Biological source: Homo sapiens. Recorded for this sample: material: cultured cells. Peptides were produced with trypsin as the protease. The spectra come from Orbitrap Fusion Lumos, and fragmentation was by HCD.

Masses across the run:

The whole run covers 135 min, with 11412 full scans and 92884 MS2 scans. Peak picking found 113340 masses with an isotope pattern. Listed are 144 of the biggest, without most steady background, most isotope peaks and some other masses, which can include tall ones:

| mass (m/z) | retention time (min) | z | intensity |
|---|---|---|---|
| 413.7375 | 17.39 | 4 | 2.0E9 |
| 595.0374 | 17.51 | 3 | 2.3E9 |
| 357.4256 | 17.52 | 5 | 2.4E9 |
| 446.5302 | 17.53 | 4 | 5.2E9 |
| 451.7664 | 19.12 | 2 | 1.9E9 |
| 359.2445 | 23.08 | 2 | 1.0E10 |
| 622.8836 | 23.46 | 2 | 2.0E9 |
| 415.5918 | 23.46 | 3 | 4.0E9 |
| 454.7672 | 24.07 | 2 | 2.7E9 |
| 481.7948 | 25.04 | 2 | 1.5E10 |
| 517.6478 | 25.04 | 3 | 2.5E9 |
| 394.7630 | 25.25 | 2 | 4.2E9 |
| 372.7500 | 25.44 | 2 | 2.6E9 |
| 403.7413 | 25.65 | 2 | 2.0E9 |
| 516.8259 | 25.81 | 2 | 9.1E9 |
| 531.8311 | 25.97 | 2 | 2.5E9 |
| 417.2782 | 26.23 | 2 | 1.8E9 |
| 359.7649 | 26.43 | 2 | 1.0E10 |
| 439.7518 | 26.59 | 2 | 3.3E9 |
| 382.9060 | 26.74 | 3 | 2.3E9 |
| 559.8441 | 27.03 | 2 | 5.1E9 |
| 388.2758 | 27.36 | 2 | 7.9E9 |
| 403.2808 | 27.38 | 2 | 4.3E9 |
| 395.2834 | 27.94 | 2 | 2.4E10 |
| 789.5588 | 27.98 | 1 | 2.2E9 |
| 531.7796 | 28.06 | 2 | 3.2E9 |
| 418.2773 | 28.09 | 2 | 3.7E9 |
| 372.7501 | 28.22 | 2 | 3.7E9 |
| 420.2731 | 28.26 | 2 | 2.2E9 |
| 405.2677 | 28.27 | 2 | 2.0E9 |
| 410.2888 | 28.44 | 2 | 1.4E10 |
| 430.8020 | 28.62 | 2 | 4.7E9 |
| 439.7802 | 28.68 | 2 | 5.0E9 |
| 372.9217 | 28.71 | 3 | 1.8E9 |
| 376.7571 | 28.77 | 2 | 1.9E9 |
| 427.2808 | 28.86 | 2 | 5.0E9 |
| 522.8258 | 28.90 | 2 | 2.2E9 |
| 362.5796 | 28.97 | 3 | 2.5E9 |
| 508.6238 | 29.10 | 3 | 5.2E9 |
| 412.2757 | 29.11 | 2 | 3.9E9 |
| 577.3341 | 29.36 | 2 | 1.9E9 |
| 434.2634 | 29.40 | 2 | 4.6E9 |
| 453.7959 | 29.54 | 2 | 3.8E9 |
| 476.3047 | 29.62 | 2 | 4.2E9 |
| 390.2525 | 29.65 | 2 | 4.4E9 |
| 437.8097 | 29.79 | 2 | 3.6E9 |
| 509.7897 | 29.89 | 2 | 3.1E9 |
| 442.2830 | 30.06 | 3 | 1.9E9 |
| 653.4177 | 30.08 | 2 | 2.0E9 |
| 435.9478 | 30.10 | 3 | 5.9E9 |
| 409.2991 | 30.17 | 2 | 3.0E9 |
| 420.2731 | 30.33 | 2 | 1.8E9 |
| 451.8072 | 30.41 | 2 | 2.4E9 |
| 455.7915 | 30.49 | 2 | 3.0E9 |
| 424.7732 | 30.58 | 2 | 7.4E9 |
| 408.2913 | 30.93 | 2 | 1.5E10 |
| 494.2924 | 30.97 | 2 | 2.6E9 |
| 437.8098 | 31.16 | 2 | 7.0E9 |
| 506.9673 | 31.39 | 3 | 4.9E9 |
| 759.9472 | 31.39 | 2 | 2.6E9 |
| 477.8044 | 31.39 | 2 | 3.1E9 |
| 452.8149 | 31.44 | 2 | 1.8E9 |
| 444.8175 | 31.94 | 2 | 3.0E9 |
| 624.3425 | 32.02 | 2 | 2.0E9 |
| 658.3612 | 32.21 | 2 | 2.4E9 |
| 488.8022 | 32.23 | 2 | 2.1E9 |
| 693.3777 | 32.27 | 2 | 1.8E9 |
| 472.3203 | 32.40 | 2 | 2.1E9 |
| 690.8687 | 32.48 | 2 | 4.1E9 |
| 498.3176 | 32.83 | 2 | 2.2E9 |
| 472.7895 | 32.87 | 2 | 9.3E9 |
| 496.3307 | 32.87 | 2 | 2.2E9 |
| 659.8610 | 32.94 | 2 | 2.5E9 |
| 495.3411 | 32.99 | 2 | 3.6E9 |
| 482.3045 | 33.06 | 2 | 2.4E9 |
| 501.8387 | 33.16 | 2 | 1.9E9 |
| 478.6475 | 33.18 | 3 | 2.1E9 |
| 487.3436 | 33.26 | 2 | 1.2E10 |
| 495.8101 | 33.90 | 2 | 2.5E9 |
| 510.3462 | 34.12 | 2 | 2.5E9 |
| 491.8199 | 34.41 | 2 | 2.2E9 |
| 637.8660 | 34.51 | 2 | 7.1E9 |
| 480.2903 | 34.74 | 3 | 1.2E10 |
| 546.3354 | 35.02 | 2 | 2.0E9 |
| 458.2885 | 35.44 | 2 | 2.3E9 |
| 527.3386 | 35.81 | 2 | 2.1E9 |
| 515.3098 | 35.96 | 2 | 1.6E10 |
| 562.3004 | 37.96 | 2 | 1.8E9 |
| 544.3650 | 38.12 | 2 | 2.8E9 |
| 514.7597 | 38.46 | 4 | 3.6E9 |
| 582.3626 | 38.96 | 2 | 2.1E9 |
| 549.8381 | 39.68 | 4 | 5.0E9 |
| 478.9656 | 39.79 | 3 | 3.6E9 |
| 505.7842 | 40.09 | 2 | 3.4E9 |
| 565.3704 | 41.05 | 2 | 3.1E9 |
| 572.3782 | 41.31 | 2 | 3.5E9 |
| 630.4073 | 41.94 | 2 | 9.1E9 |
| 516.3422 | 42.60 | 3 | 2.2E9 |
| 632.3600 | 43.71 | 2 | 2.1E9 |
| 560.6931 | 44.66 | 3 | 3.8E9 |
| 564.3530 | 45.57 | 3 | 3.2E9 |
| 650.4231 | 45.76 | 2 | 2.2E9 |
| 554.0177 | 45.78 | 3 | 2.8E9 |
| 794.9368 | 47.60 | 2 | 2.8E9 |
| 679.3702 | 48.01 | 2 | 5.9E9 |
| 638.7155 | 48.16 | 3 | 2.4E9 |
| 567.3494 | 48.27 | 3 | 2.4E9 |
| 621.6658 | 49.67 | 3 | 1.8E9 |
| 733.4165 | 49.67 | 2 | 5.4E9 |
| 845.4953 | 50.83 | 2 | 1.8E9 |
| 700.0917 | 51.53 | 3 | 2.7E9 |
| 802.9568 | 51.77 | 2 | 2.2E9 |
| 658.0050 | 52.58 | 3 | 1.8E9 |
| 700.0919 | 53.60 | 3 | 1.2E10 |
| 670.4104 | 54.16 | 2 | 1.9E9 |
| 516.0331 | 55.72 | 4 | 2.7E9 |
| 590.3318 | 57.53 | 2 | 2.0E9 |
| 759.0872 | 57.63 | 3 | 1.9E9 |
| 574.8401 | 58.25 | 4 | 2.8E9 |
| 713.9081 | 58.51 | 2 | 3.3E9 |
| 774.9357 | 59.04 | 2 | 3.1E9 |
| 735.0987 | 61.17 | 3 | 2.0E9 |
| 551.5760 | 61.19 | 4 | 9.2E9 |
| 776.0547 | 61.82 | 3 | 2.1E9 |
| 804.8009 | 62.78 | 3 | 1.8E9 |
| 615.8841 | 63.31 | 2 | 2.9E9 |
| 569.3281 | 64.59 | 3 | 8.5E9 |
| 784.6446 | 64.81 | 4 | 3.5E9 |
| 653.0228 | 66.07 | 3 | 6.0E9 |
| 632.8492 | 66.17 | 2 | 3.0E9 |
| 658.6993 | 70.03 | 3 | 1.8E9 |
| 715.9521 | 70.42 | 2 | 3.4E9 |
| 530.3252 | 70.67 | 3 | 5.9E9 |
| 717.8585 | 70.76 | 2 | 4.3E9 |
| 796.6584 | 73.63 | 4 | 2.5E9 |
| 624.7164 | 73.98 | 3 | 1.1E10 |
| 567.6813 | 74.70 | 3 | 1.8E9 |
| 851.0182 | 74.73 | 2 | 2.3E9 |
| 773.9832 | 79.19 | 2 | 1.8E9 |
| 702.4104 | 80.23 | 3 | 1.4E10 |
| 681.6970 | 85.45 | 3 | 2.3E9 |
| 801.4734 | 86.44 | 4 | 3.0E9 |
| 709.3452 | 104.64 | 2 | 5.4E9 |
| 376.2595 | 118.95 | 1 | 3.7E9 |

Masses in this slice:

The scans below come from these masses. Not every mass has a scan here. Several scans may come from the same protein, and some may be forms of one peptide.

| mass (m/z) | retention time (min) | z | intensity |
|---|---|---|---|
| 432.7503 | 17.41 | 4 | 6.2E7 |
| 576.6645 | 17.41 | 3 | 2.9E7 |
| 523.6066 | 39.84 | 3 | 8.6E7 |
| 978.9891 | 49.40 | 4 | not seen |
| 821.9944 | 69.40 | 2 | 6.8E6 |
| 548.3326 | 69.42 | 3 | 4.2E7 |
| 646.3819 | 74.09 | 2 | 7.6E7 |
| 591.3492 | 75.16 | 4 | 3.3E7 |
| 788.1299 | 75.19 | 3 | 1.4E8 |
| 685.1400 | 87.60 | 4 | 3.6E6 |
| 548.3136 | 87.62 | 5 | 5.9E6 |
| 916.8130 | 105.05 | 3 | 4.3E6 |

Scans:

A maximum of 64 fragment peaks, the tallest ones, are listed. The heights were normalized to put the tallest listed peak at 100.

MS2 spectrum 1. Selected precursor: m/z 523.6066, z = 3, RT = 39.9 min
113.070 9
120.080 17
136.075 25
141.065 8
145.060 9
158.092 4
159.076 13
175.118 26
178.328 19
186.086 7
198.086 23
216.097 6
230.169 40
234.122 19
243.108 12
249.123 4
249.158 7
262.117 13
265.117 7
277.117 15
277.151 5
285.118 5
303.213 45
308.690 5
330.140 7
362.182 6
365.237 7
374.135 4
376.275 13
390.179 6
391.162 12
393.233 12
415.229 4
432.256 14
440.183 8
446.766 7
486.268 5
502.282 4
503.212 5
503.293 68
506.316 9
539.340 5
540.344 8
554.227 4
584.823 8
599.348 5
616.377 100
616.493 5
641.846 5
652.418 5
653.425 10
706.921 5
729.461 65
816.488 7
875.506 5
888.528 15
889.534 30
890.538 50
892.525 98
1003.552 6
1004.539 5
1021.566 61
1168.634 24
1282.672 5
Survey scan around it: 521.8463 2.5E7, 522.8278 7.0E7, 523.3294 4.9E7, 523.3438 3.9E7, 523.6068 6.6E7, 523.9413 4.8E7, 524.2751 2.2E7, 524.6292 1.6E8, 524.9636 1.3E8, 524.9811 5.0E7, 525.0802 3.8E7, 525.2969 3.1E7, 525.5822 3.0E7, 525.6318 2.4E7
Possible peptides: unknown

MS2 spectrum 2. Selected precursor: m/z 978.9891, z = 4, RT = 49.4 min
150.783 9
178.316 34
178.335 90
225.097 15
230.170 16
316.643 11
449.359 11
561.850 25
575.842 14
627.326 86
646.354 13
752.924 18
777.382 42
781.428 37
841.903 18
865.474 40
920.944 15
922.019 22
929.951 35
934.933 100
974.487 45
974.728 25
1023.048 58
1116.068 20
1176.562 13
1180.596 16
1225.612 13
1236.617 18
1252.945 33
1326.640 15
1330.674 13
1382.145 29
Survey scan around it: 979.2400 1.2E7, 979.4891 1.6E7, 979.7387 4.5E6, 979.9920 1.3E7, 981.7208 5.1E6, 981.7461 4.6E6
Possible peptides: not identified

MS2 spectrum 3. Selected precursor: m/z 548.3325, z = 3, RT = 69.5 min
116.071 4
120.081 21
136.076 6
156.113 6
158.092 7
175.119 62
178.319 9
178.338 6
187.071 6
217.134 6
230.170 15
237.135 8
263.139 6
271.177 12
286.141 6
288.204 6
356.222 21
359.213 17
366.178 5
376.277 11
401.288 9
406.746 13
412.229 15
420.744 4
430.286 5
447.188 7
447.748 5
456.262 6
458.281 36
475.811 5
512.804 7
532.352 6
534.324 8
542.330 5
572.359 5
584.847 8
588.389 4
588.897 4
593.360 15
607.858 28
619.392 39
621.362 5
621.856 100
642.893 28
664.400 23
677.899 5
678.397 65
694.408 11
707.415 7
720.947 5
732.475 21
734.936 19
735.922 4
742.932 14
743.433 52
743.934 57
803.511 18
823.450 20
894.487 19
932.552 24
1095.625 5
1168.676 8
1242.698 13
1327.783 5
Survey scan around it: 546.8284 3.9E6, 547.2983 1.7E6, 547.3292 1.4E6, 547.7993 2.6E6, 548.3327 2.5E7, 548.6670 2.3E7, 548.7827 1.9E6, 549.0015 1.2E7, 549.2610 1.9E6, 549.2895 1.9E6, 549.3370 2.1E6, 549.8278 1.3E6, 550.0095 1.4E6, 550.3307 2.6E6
Possible peptides:
* [+229.1629]-EVPREALAFIIR | 0.99
Source protein: Pescadillo homolog (PES1, O00541)
Identified fragments: 120.081: F immonium; 158.092: y1-NH3; 175.119: y1; 230.170: whole tag; 271.177: y2-NH3; 288.204: y2; 356.222: b4++; 359.213: b1; 401.288: y3; 412.229: b5-NH3++; 420.744: b5++; 430.286: a2; 447.748: b6-NH3++; 456.262: b6++; 458.281: b2; 512.804: b7++; 542.330: parent-H2O+++; 584.847: y10-NH3++; 593.360: y10++; 619.392: y5; 621.856: b9++; 642.893: y11++; 678.397: b10++; 694.408: b4-NH3; 732.475: y6; 734.936: b11++; 803.511: y7; 823.450: b5-NH3; 894.487: b6-NH3; 932.552: y8; 1095.625: b8; 1168.676: y10-NH3; 1242.698: b9

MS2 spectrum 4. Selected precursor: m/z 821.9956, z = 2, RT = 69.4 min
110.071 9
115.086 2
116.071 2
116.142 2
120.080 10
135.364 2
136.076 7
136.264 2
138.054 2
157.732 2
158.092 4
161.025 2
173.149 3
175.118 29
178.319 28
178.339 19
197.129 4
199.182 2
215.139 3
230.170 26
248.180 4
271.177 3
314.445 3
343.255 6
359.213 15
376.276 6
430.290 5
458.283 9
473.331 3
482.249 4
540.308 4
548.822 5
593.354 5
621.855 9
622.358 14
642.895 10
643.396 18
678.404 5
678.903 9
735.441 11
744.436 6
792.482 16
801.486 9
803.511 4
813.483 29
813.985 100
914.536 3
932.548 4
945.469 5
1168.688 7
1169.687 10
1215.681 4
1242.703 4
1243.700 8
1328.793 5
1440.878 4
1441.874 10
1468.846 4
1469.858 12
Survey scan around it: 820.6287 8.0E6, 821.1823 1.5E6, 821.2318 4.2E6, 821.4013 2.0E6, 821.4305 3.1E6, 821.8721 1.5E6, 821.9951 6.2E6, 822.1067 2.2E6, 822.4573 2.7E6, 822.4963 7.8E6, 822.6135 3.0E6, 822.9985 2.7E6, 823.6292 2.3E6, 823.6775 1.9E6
The same neutral mass as scan 3, in a different charge state and at about the same time. The peaks in common include scan 3's b9, b9++, b10++, y1, y7, y8, y10++ and y11++.
Possible peptides:
* [+229.1629]-EVPREALAFIIR | 0.99
Source protein: Pescadillo homolog (PES1, O00541)
Identified fragments: 120.080: F immonium; 158.092: y1-NH3; 175.118: y1; 230.170: whole tag; 271.177: y2-NH3; 359.213: b1; 430.290: a2; 458.283: b2; 593.354: y10++; 621.855: b9++; 642.895: y11++; 678.404: b10++; 803.511: y7; 813.483: parent-NH3++; 914.536: y8-H2O; 932.548: y8; 1168.688: y10-NH3; 1169.687: y10-NH3 M+1; 1242.703: b9; 1440.878: a11; 1468.846: b11

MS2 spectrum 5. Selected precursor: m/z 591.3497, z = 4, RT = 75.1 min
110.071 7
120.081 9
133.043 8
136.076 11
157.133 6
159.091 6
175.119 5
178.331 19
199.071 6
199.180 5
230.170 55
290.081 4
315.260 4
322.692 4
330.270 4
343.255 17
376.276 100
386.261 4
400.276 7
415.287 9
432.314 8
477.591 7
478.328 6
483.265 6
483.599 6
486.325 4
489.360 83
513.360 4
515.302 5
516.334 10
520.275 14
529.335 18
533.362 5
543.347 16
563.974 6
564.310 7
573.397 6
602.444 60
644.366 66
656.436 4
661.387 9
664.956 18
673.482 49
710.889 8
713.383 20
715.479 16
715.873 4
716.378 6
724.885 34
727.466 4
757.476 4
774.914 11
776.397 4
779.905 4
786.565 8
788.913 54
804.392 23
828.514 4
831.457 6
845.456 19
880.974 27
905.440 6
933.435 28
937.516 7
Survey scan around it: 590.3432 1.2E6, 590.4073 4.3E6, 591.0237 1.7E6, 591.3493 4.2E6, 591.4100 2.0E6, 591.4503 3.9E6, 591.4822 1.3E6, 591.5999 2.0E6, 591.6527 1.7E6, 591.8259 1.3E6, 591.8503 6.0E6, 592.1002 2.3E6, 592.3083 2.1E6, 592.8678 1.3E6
Possible peptides:
* [+229.1629]-LWDC[+57.0215]ETGK[+229.1629]QLALLK[+229.1629] | 0.99
Source protein: Eukaryotic translation initiation factor 3 subunit I (EIF3I, Q13347)
Identified fragments: 133.043: C(cam) immonium; 159.091: W immonium; 230.170: whole tag; 290.081: int. C[+57.0215]E; 315.260: a1; 343.255: b1; 376.276: y1; 415.287: int. GK[+229.1629]; 486.325: int. K[+229.1629]Q; 489.360: y2; 516.334: int. TGK[+229.1629]; 529.335: b2; 543.347: int. GK[+229.1629]Q; 602.444: y3; 644.366: b3; 656.436: y8-NH3++; 664.956: y8++; 673.482: y4; 715.479: y9++; 715.873: b8-H2O++; 716.378: b8-NH3++; 724.885: b8++; 776.397: a4; 779.905: b9-H2O++; 786.565: y5; 788.913: b9++; 804.392: b4; 845.456: b10++; 880.974: b11++; 905.440: a5; 933.435: b5; 937.516: b12++

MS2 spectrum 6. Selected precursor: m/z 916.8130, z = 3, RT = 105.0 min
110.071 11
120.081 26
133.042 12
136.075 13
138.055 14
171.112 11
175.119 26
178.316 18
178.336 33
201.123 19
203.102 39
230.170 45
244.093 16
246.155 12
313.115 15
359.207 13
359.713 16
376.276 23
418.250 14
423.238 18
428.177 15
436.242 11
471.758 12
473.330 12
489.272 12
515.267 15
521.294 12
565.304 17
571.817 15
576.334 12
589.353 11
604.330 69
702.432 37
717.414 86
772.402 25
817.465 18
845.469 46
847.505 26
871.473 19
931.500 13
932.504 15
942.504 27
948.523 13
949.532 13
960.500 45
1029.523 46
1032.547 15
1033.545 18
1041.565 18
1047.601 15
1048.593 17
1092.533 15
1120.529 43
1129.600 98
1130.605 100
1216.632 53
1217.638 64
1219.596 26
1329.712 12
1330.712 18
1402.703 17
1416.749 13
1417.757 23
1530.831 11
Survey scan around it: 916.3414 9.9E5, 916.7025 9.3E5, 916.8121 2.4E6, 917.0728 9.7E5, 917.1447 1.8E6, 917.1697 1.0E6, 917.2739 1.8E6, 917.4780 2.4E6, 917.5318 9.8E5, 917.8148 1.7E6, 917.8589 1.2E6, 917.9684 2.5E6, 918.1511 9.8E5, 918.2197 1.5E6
Possible peptides:
* [+229.1629]-TSWLQDC[+57.0215]VLSLSPTNDLMVIAR | 0.99
Source protein: Rab3 GTPase-activating protein non-catalytic subunit (RAB3GAP2, Q9H2M9)
Identified fragments: 133.042: C(cam) immonium; 175.119: y1; 201.123: int. LS; 230.170: whole tag; 244.093: int. QD; 246.155: y2; 418.250: b2; 428.177: int. PTND; 565.304: y10++; 576.334: a3; 589.353: y5; 604.330: b3; 702.432: y6; 717.414: b4; 817.465: y7; 845.469: b5; 931.500: y8; 932.504: a6; 960.500: b6; 1032.547: y9; 1033.545: y9 M+1; 1092.533: a7; 1120.529: b7; 1129.600: y10; 1130.605: y10 M+1; 1216.632: y11; 1217.638: y11 M+1; 1219.596: b8; 1329.712: y12; 1330.712: y12 M+1; 1416.749: y13

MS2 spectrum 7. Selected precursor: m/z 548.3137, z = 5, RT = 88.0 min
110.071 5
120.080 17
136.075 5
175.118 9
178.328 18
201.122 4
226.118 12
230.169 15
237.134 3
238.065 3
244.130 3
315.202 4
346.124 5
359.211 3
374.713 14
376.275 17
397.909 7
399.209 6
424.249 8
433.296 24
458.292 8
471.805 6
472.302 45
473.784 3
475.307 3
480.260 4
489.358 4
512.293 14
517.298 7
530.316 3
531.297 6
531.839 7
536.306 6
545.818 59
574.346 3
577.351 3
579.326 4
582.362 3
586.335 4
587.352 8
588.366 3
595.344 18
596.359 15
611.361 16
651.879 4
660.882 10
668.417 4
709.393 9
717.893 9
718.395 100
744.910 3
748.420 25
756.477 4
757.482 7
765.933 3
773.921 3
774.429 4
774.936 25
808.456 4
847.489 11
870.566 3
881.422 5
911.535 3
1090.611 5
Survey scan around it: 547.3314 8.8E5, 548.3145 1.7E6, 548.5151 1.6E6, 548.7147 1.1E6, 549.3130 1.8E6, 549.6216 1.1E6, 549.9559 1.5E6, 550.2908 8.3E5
Possible peptides:
* [+229.1629]-EVQK[+229.1629]FTEDLVGSVVHVLSHR | 0.99
Source protein: MTOR-associated protein MEAK7 (MEAK7, Q6P9B6)
Identified fragments: 110.071: H immonium; 120.080: F immonium; 175.118: y1; 201.122: int. LS; 226.118: int. VGS-H2O; 230.169: whole tag; 237.134: int. VH; 244.130: int. VGS; 346.124: int. TED; 359.211: b1; 374.713: y6++; 399.209: y3; 424.249: y7++; 472.302: b4++; 473.784: y8++; 512.293: y4; 517.298: y9++; 586.335: b3; 587.352: b6-H2O++; 595.344: y11++; 596.359: b6++; 611.361: y5; 651.879: y12++; 660.882: b7++; 709.393: y13++; 718.395: b8++; 748.420: y6; 765.933: b9-H2O++; 773.921: y14++; 774.429: y14++ M+1; 774.936: b9++; 847.489: y7; 1090.611: y10

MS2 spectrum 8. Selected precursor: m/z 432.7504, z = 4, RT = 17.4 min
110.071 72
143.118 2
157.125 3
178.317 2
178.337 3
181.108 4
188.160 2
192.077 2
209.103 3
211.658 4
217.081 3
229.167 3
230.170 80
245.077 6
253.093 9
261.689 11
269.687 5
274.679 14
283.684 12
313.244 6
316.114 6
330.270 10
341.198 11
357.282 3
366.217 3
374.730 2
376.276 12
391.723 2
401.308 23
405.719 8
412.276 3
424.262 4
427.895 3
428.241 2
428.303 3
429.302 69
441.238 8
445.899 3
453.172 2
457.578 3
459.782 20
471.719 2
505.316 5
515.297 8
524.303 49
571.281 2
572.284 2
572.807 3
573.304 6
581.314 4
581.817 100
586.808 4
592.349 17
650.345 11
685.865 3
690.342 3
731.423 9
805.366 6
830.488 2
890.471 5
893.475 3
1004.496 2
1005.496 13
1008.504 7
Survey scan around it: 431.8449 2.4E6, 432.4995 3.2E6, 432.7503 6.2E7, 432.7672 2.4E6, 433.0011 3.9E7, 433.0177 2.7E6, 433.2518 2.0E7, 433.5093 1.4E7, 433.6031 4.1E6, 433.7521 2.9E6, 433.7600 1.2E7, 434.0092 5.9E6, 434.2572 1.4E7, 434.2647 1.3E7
Possible peptides:
* K[+229.1629]AHDEAVRSEK[+229.1629] | 0.95
Source protein: Pescadillo homolog (PES1, O00541)
Identified fragments: 110.071: H immonium; 181.108: int. AH-CO; 209.103: int. AH; 217.081: int. SE; 230.170: whole tag; 245.077: int. DE; 253.093: int. HD; 274.679: b3-H2O++; 283.684: b3++; 316.114: int. DEA; 330.270: a1; 341.198: b4++; 366.217: y4-NH3++; 374.730: y4++; 376.276: y1; 401.308: a2; 405.719: b5++; 412.276: b2-NH3; 424.262: y5++; 429.302: b2; 441.238: b6++; 453.172: int. AHDE; 457.578: y10+++; 459.782: y6++; 505.316: y2; 515.297: y7-H2O++; 524.303: y7++; 572.807: y8-H2O++; 573.304: y8-NH3++; 581.817: y8++; 592.349: y3; 650.345: y9++; 685.865: y10++; 731.423: y4-NH3; 830.488: y5-NH3

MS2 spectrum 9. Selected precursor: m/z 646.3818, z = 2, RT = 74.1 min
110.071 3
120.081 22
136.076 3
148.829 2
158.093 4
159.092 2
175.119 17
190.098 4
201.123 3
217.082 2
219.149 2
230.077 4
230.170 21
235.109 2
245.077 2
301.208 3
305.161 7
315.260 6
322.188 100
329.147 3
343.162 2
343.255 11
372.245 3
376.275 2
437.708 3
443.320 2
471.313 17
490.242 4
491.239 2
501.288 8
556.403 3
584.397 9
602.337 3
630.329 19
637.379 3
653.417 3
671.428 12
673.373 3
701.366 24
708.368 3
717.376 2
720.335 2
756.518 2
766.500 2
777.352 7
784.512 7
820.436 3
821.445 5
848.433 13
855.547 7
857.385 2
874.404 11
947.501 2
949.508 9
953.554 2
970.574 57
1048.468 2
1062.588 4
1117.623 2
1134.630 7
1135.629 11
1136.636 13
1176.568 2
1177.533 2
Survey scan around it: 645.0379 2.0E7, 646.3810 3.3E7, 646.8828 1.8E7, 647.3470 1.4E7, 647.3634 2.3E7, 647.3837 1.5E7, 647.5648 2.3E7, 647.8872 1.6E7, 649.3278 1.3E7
Possible peptides:
* [+229.1629]-LQLSLADFR | 0.99
Source protein: Pescadillo homolog (PES1, O00541)
Identified fragments: 120.081: F immonium; 158.093: y1-NH3; 175.119: y1; 201.123: int. LS; 230.170: whole tag; 305.161: y2-NH3; 315.260: a1; 322.188: y2; 343.255: b1; 443.320: a2; 471.313: b2; 490.242: y4-H2O; 556.403: a3; 584.397: b3; 637.379: parent-H2O++; 653.417: b4-H2O; 671.428: b4; 708.368: y6; 756.518: a5; 766.500: b5-H2O; 784.512: b5; 821.445: y7; 855.547: b6; 949.508: y8; 953.554: b7-NH3; 970.574: b7

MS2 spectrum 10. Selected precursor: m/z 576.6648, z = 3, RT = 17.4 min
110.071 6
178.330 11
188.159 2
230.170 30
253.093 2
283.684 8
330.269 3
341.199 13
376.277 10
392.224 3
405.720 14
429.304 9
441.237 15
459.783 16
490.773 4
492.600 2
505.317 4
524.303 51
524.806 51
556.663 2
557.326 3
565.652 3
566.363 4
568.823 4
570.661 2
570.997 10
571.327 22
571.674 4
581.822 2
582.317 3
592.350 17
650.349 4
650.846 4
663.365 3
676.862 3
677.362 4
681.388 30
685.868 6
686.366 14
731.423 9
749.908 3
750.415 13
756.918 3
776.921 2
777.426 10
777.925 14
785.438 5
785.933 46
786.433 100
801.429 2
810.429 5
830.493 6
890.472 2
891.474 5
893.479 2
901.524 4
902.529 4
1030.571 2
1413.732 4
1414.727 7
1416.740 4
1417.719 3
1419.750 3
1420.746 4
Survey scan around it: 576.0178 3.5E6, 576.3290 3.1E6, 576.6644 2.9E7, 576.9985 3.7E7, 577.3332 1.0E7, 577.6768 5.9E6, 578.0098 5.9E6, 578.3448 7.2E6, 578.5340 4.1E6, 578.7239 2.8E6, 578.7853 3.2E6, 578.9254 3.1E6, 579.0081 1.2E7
Same neutral mass as scan 8, at another charge and at about the same time. A modification may sit on another residue here, which would move the fragments between the two sites. The peaks in common include scan 8's y1, y2, y3, y6++, y7++, y8++, y9++ and y10++.
Possible peptides:
* [+229.1629]-KAHDEAVRSEK[+229.1629] | 0.60
* K[+229.1629]AHDEAVRSEK[+229.1629] | 0.35
Source protein: Pescadillo homolog (PES1, O00541)
Identified fragments for the leading candidate: 110.071: H immonium; 230.170: whole tag; 253.093: int. HD; 283.684: b3++; 330.269: a1; 341.199: b4++; 376.277: y1; 405.720: b5++; 429.304: b2; 441.237: b6++; 459.783: y6++; 490.773: b7++; 505.317: y2; 524.303: y7++; 524.806: y7++ M+1; 566.363: b3; 568.823: b8++; 570.661: parent-H2O+++; 570.997: parent-NH3+++; 581.822: y8++; 592.350: y3; 650.349: y9++; 650.846: y9++ M+1; 676.862: b10++; 677.362: b10++ M+1; 681.388: b4; 685.868: y10++; 731.423: y4-NH3; 810.429: b5; 830.493: y5-NH3; 901.524: y6-NH3; 902.529: y6-NH3 M+1; 1030.571: y7-NH3

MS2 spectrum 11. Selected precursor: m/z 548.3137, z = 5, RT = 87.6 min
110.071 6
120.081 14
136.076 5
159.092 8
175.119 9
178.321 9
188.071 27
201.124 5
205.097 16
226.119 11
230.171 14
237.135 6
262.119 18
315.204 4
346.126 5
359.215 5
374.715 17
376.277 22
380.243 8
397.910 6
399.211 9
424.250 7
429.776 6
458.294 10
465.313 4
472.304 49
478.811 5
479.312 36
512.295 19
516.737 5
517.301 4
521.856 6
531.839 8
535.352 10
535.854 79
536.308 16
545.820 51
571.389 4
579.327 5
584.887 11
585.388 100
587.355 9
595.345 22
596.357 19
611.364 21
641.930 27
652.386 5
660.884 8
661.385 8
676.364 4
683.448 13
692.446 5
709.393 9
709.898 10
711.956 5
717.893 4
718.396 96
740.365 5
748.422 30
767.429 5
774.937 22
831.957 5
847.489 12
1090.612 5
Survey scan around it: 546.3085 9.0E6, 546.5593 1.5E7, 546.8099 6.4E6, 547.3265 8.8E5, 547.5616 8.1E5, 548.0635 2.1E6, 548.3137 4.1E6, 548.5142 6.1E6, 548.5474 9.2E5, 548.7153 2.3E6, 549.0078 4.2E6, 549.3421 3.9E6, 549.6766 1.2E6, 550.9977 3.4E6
Same precursor as scan 7 and at about the same time. Shared peaks include that scan's y6, y6++, y7, y7++, y9++, y10, y11++ and y13++.
Possible peptides:
* [+229.1629]-EVQK[+229.1629]FTEDLVGSVVHVLSHR | 0.99
Source protein: MTOR-associated protein MEAK7 (MEAK7, Q6P9B6)
Identified fragments: 110.071: H immonium; 120.081: F immonium; 175.119: y1; 201.124: int. LS; 230.171: whole tag; 237.135: int. VH; 346.126: int. TED; 359.215: b1; 374.715: y6++; 399.211: y3; 424.250: y7++; 472.304: b4++; 512.295: y4; 517.301: y9++; 587.355: b6-H2O++; 595.345: y11++; 596.357: b6++; 611.364: y5; 660.884: b7++; 661.385: b7++ M+1; 709.393: y13++; 709.898: y13++ M+1; 718.396: b8++; 748.422: y6; 774.937: b9++; 847.489: y7; 1090.612: y10

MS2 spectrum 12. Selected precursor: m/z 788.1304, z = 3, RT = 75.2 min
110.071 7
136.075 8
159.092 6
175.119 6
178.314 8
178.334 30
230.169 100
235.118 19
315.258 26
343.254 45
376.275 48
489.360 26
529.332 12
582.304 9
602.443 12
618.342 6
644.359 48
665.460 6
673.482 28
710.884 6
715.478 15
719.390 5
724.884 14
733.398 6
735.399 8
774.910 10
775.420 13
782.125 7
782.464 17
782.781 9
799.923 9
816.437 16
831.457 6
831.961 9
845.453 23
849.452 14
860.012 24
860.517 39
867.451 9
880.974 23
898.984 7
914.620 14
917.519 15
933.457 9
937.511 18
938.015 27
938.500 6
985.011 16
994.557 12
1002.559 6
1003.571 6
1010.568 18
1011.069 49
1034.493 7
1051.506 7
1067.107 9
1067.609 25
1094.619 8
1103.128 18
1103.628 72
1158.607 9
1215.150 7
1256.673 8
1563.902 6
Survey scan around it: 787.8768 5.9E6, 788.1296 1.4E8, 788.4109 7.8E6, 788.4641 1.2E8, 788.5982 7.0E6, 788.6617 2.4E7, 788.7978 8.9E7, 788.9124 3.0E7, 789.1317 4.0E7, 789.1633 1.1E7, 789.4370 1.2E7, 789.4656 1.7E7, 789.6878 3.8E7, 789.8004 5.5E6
Same neutral mass as scan 5, in a different charge state and at about the same time. The peaks in common include scan 5's b10++, b11++, b12++, y1, y2, y3, y4 and y9++.
Possible peptides:
* [+229.1629]-LWDC[+57.0215]ETGK[+229.1629]QLALLK[+229.1629] | 0.99
Source protein: Eukaryotic translation initiation factor 3 subunit I (EIF3I, Q13347)
Identified fragments: 159.092: W immonium; 230.169: whole tag; 315.258: a1; 343.254: b1; 376.275: y1; 489.360: y2; 529.332: b2; 602.443: y3; 644.359: b3; 673.482: y4; 715.478: y9++; 724.884: b8++; 782.125: parent-H2O+++; 782.464: parent-H2O+++ M+1; 845.453: b10++; 860.012: y11++; 860.517: y11++ M+1; 880.974: b11++; 914.620: y6; 937.511: b12++; 938.015: b12++ M+1; 1010.568: y13++

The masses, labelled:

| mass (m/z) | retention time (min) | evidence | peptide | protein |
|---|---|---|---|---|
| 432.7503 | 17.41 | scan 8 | K[+229.1629]AHDEAVRSEK[+229.1629] | PES1 |
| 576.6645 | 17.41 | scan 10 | [+229.1629]-KAHDEAVRSEK[+229.1629] (site uncertain) | PES1 |
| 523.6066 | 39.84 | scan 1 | unknown | - |
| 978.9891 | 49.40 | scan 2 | unknown | - |
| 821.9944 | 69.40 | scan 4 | [+229.1629]-EVPREALAFIIR | PES1 |
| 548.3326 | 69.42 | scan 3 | [+229.1629]-EVPREALAFIIR | PES1 |
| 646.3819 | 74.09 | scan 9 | [+229.1629]-LQLSLADFR | PES1 |
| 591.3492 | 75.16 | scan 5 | [+229.1629]-LWDC[+57.0215]ETGK[+229.1629]QLALLK[+229.1629] | EIF3I |
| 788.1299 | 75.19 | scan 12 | [+229.1629]-LWDC[+57.0215]ETGK[+229.1629]QLALLK[+229.1629] | EIF3I |
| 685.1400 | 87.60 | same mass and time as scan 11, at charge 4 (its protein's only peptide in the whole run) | [+229.1629]-EVQK[+229.1629]FTEDLVGSVVHVLSHR | MEAK7 (rests on one peptide) |
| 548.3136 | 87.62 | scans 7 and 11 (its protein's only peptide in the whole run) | [+229.1629]-EVQK[+229.1629]FTEDLVGSVVHVLSHR | MEAK7 (rests on one peptide) |
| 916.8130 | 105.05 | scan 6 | [+229.1629]-TSWLQDC[+57.0215]VLSLSPTNDLMVIAR | RAB3GAP2 |

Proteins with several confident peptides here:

- Scans 3, 4, 8, 9 and 10: 3 peptides of Pescadillo homolog (PES1, O00541). These scans cover residues 27-35, 337-348 and 570-580 of its 588 residues.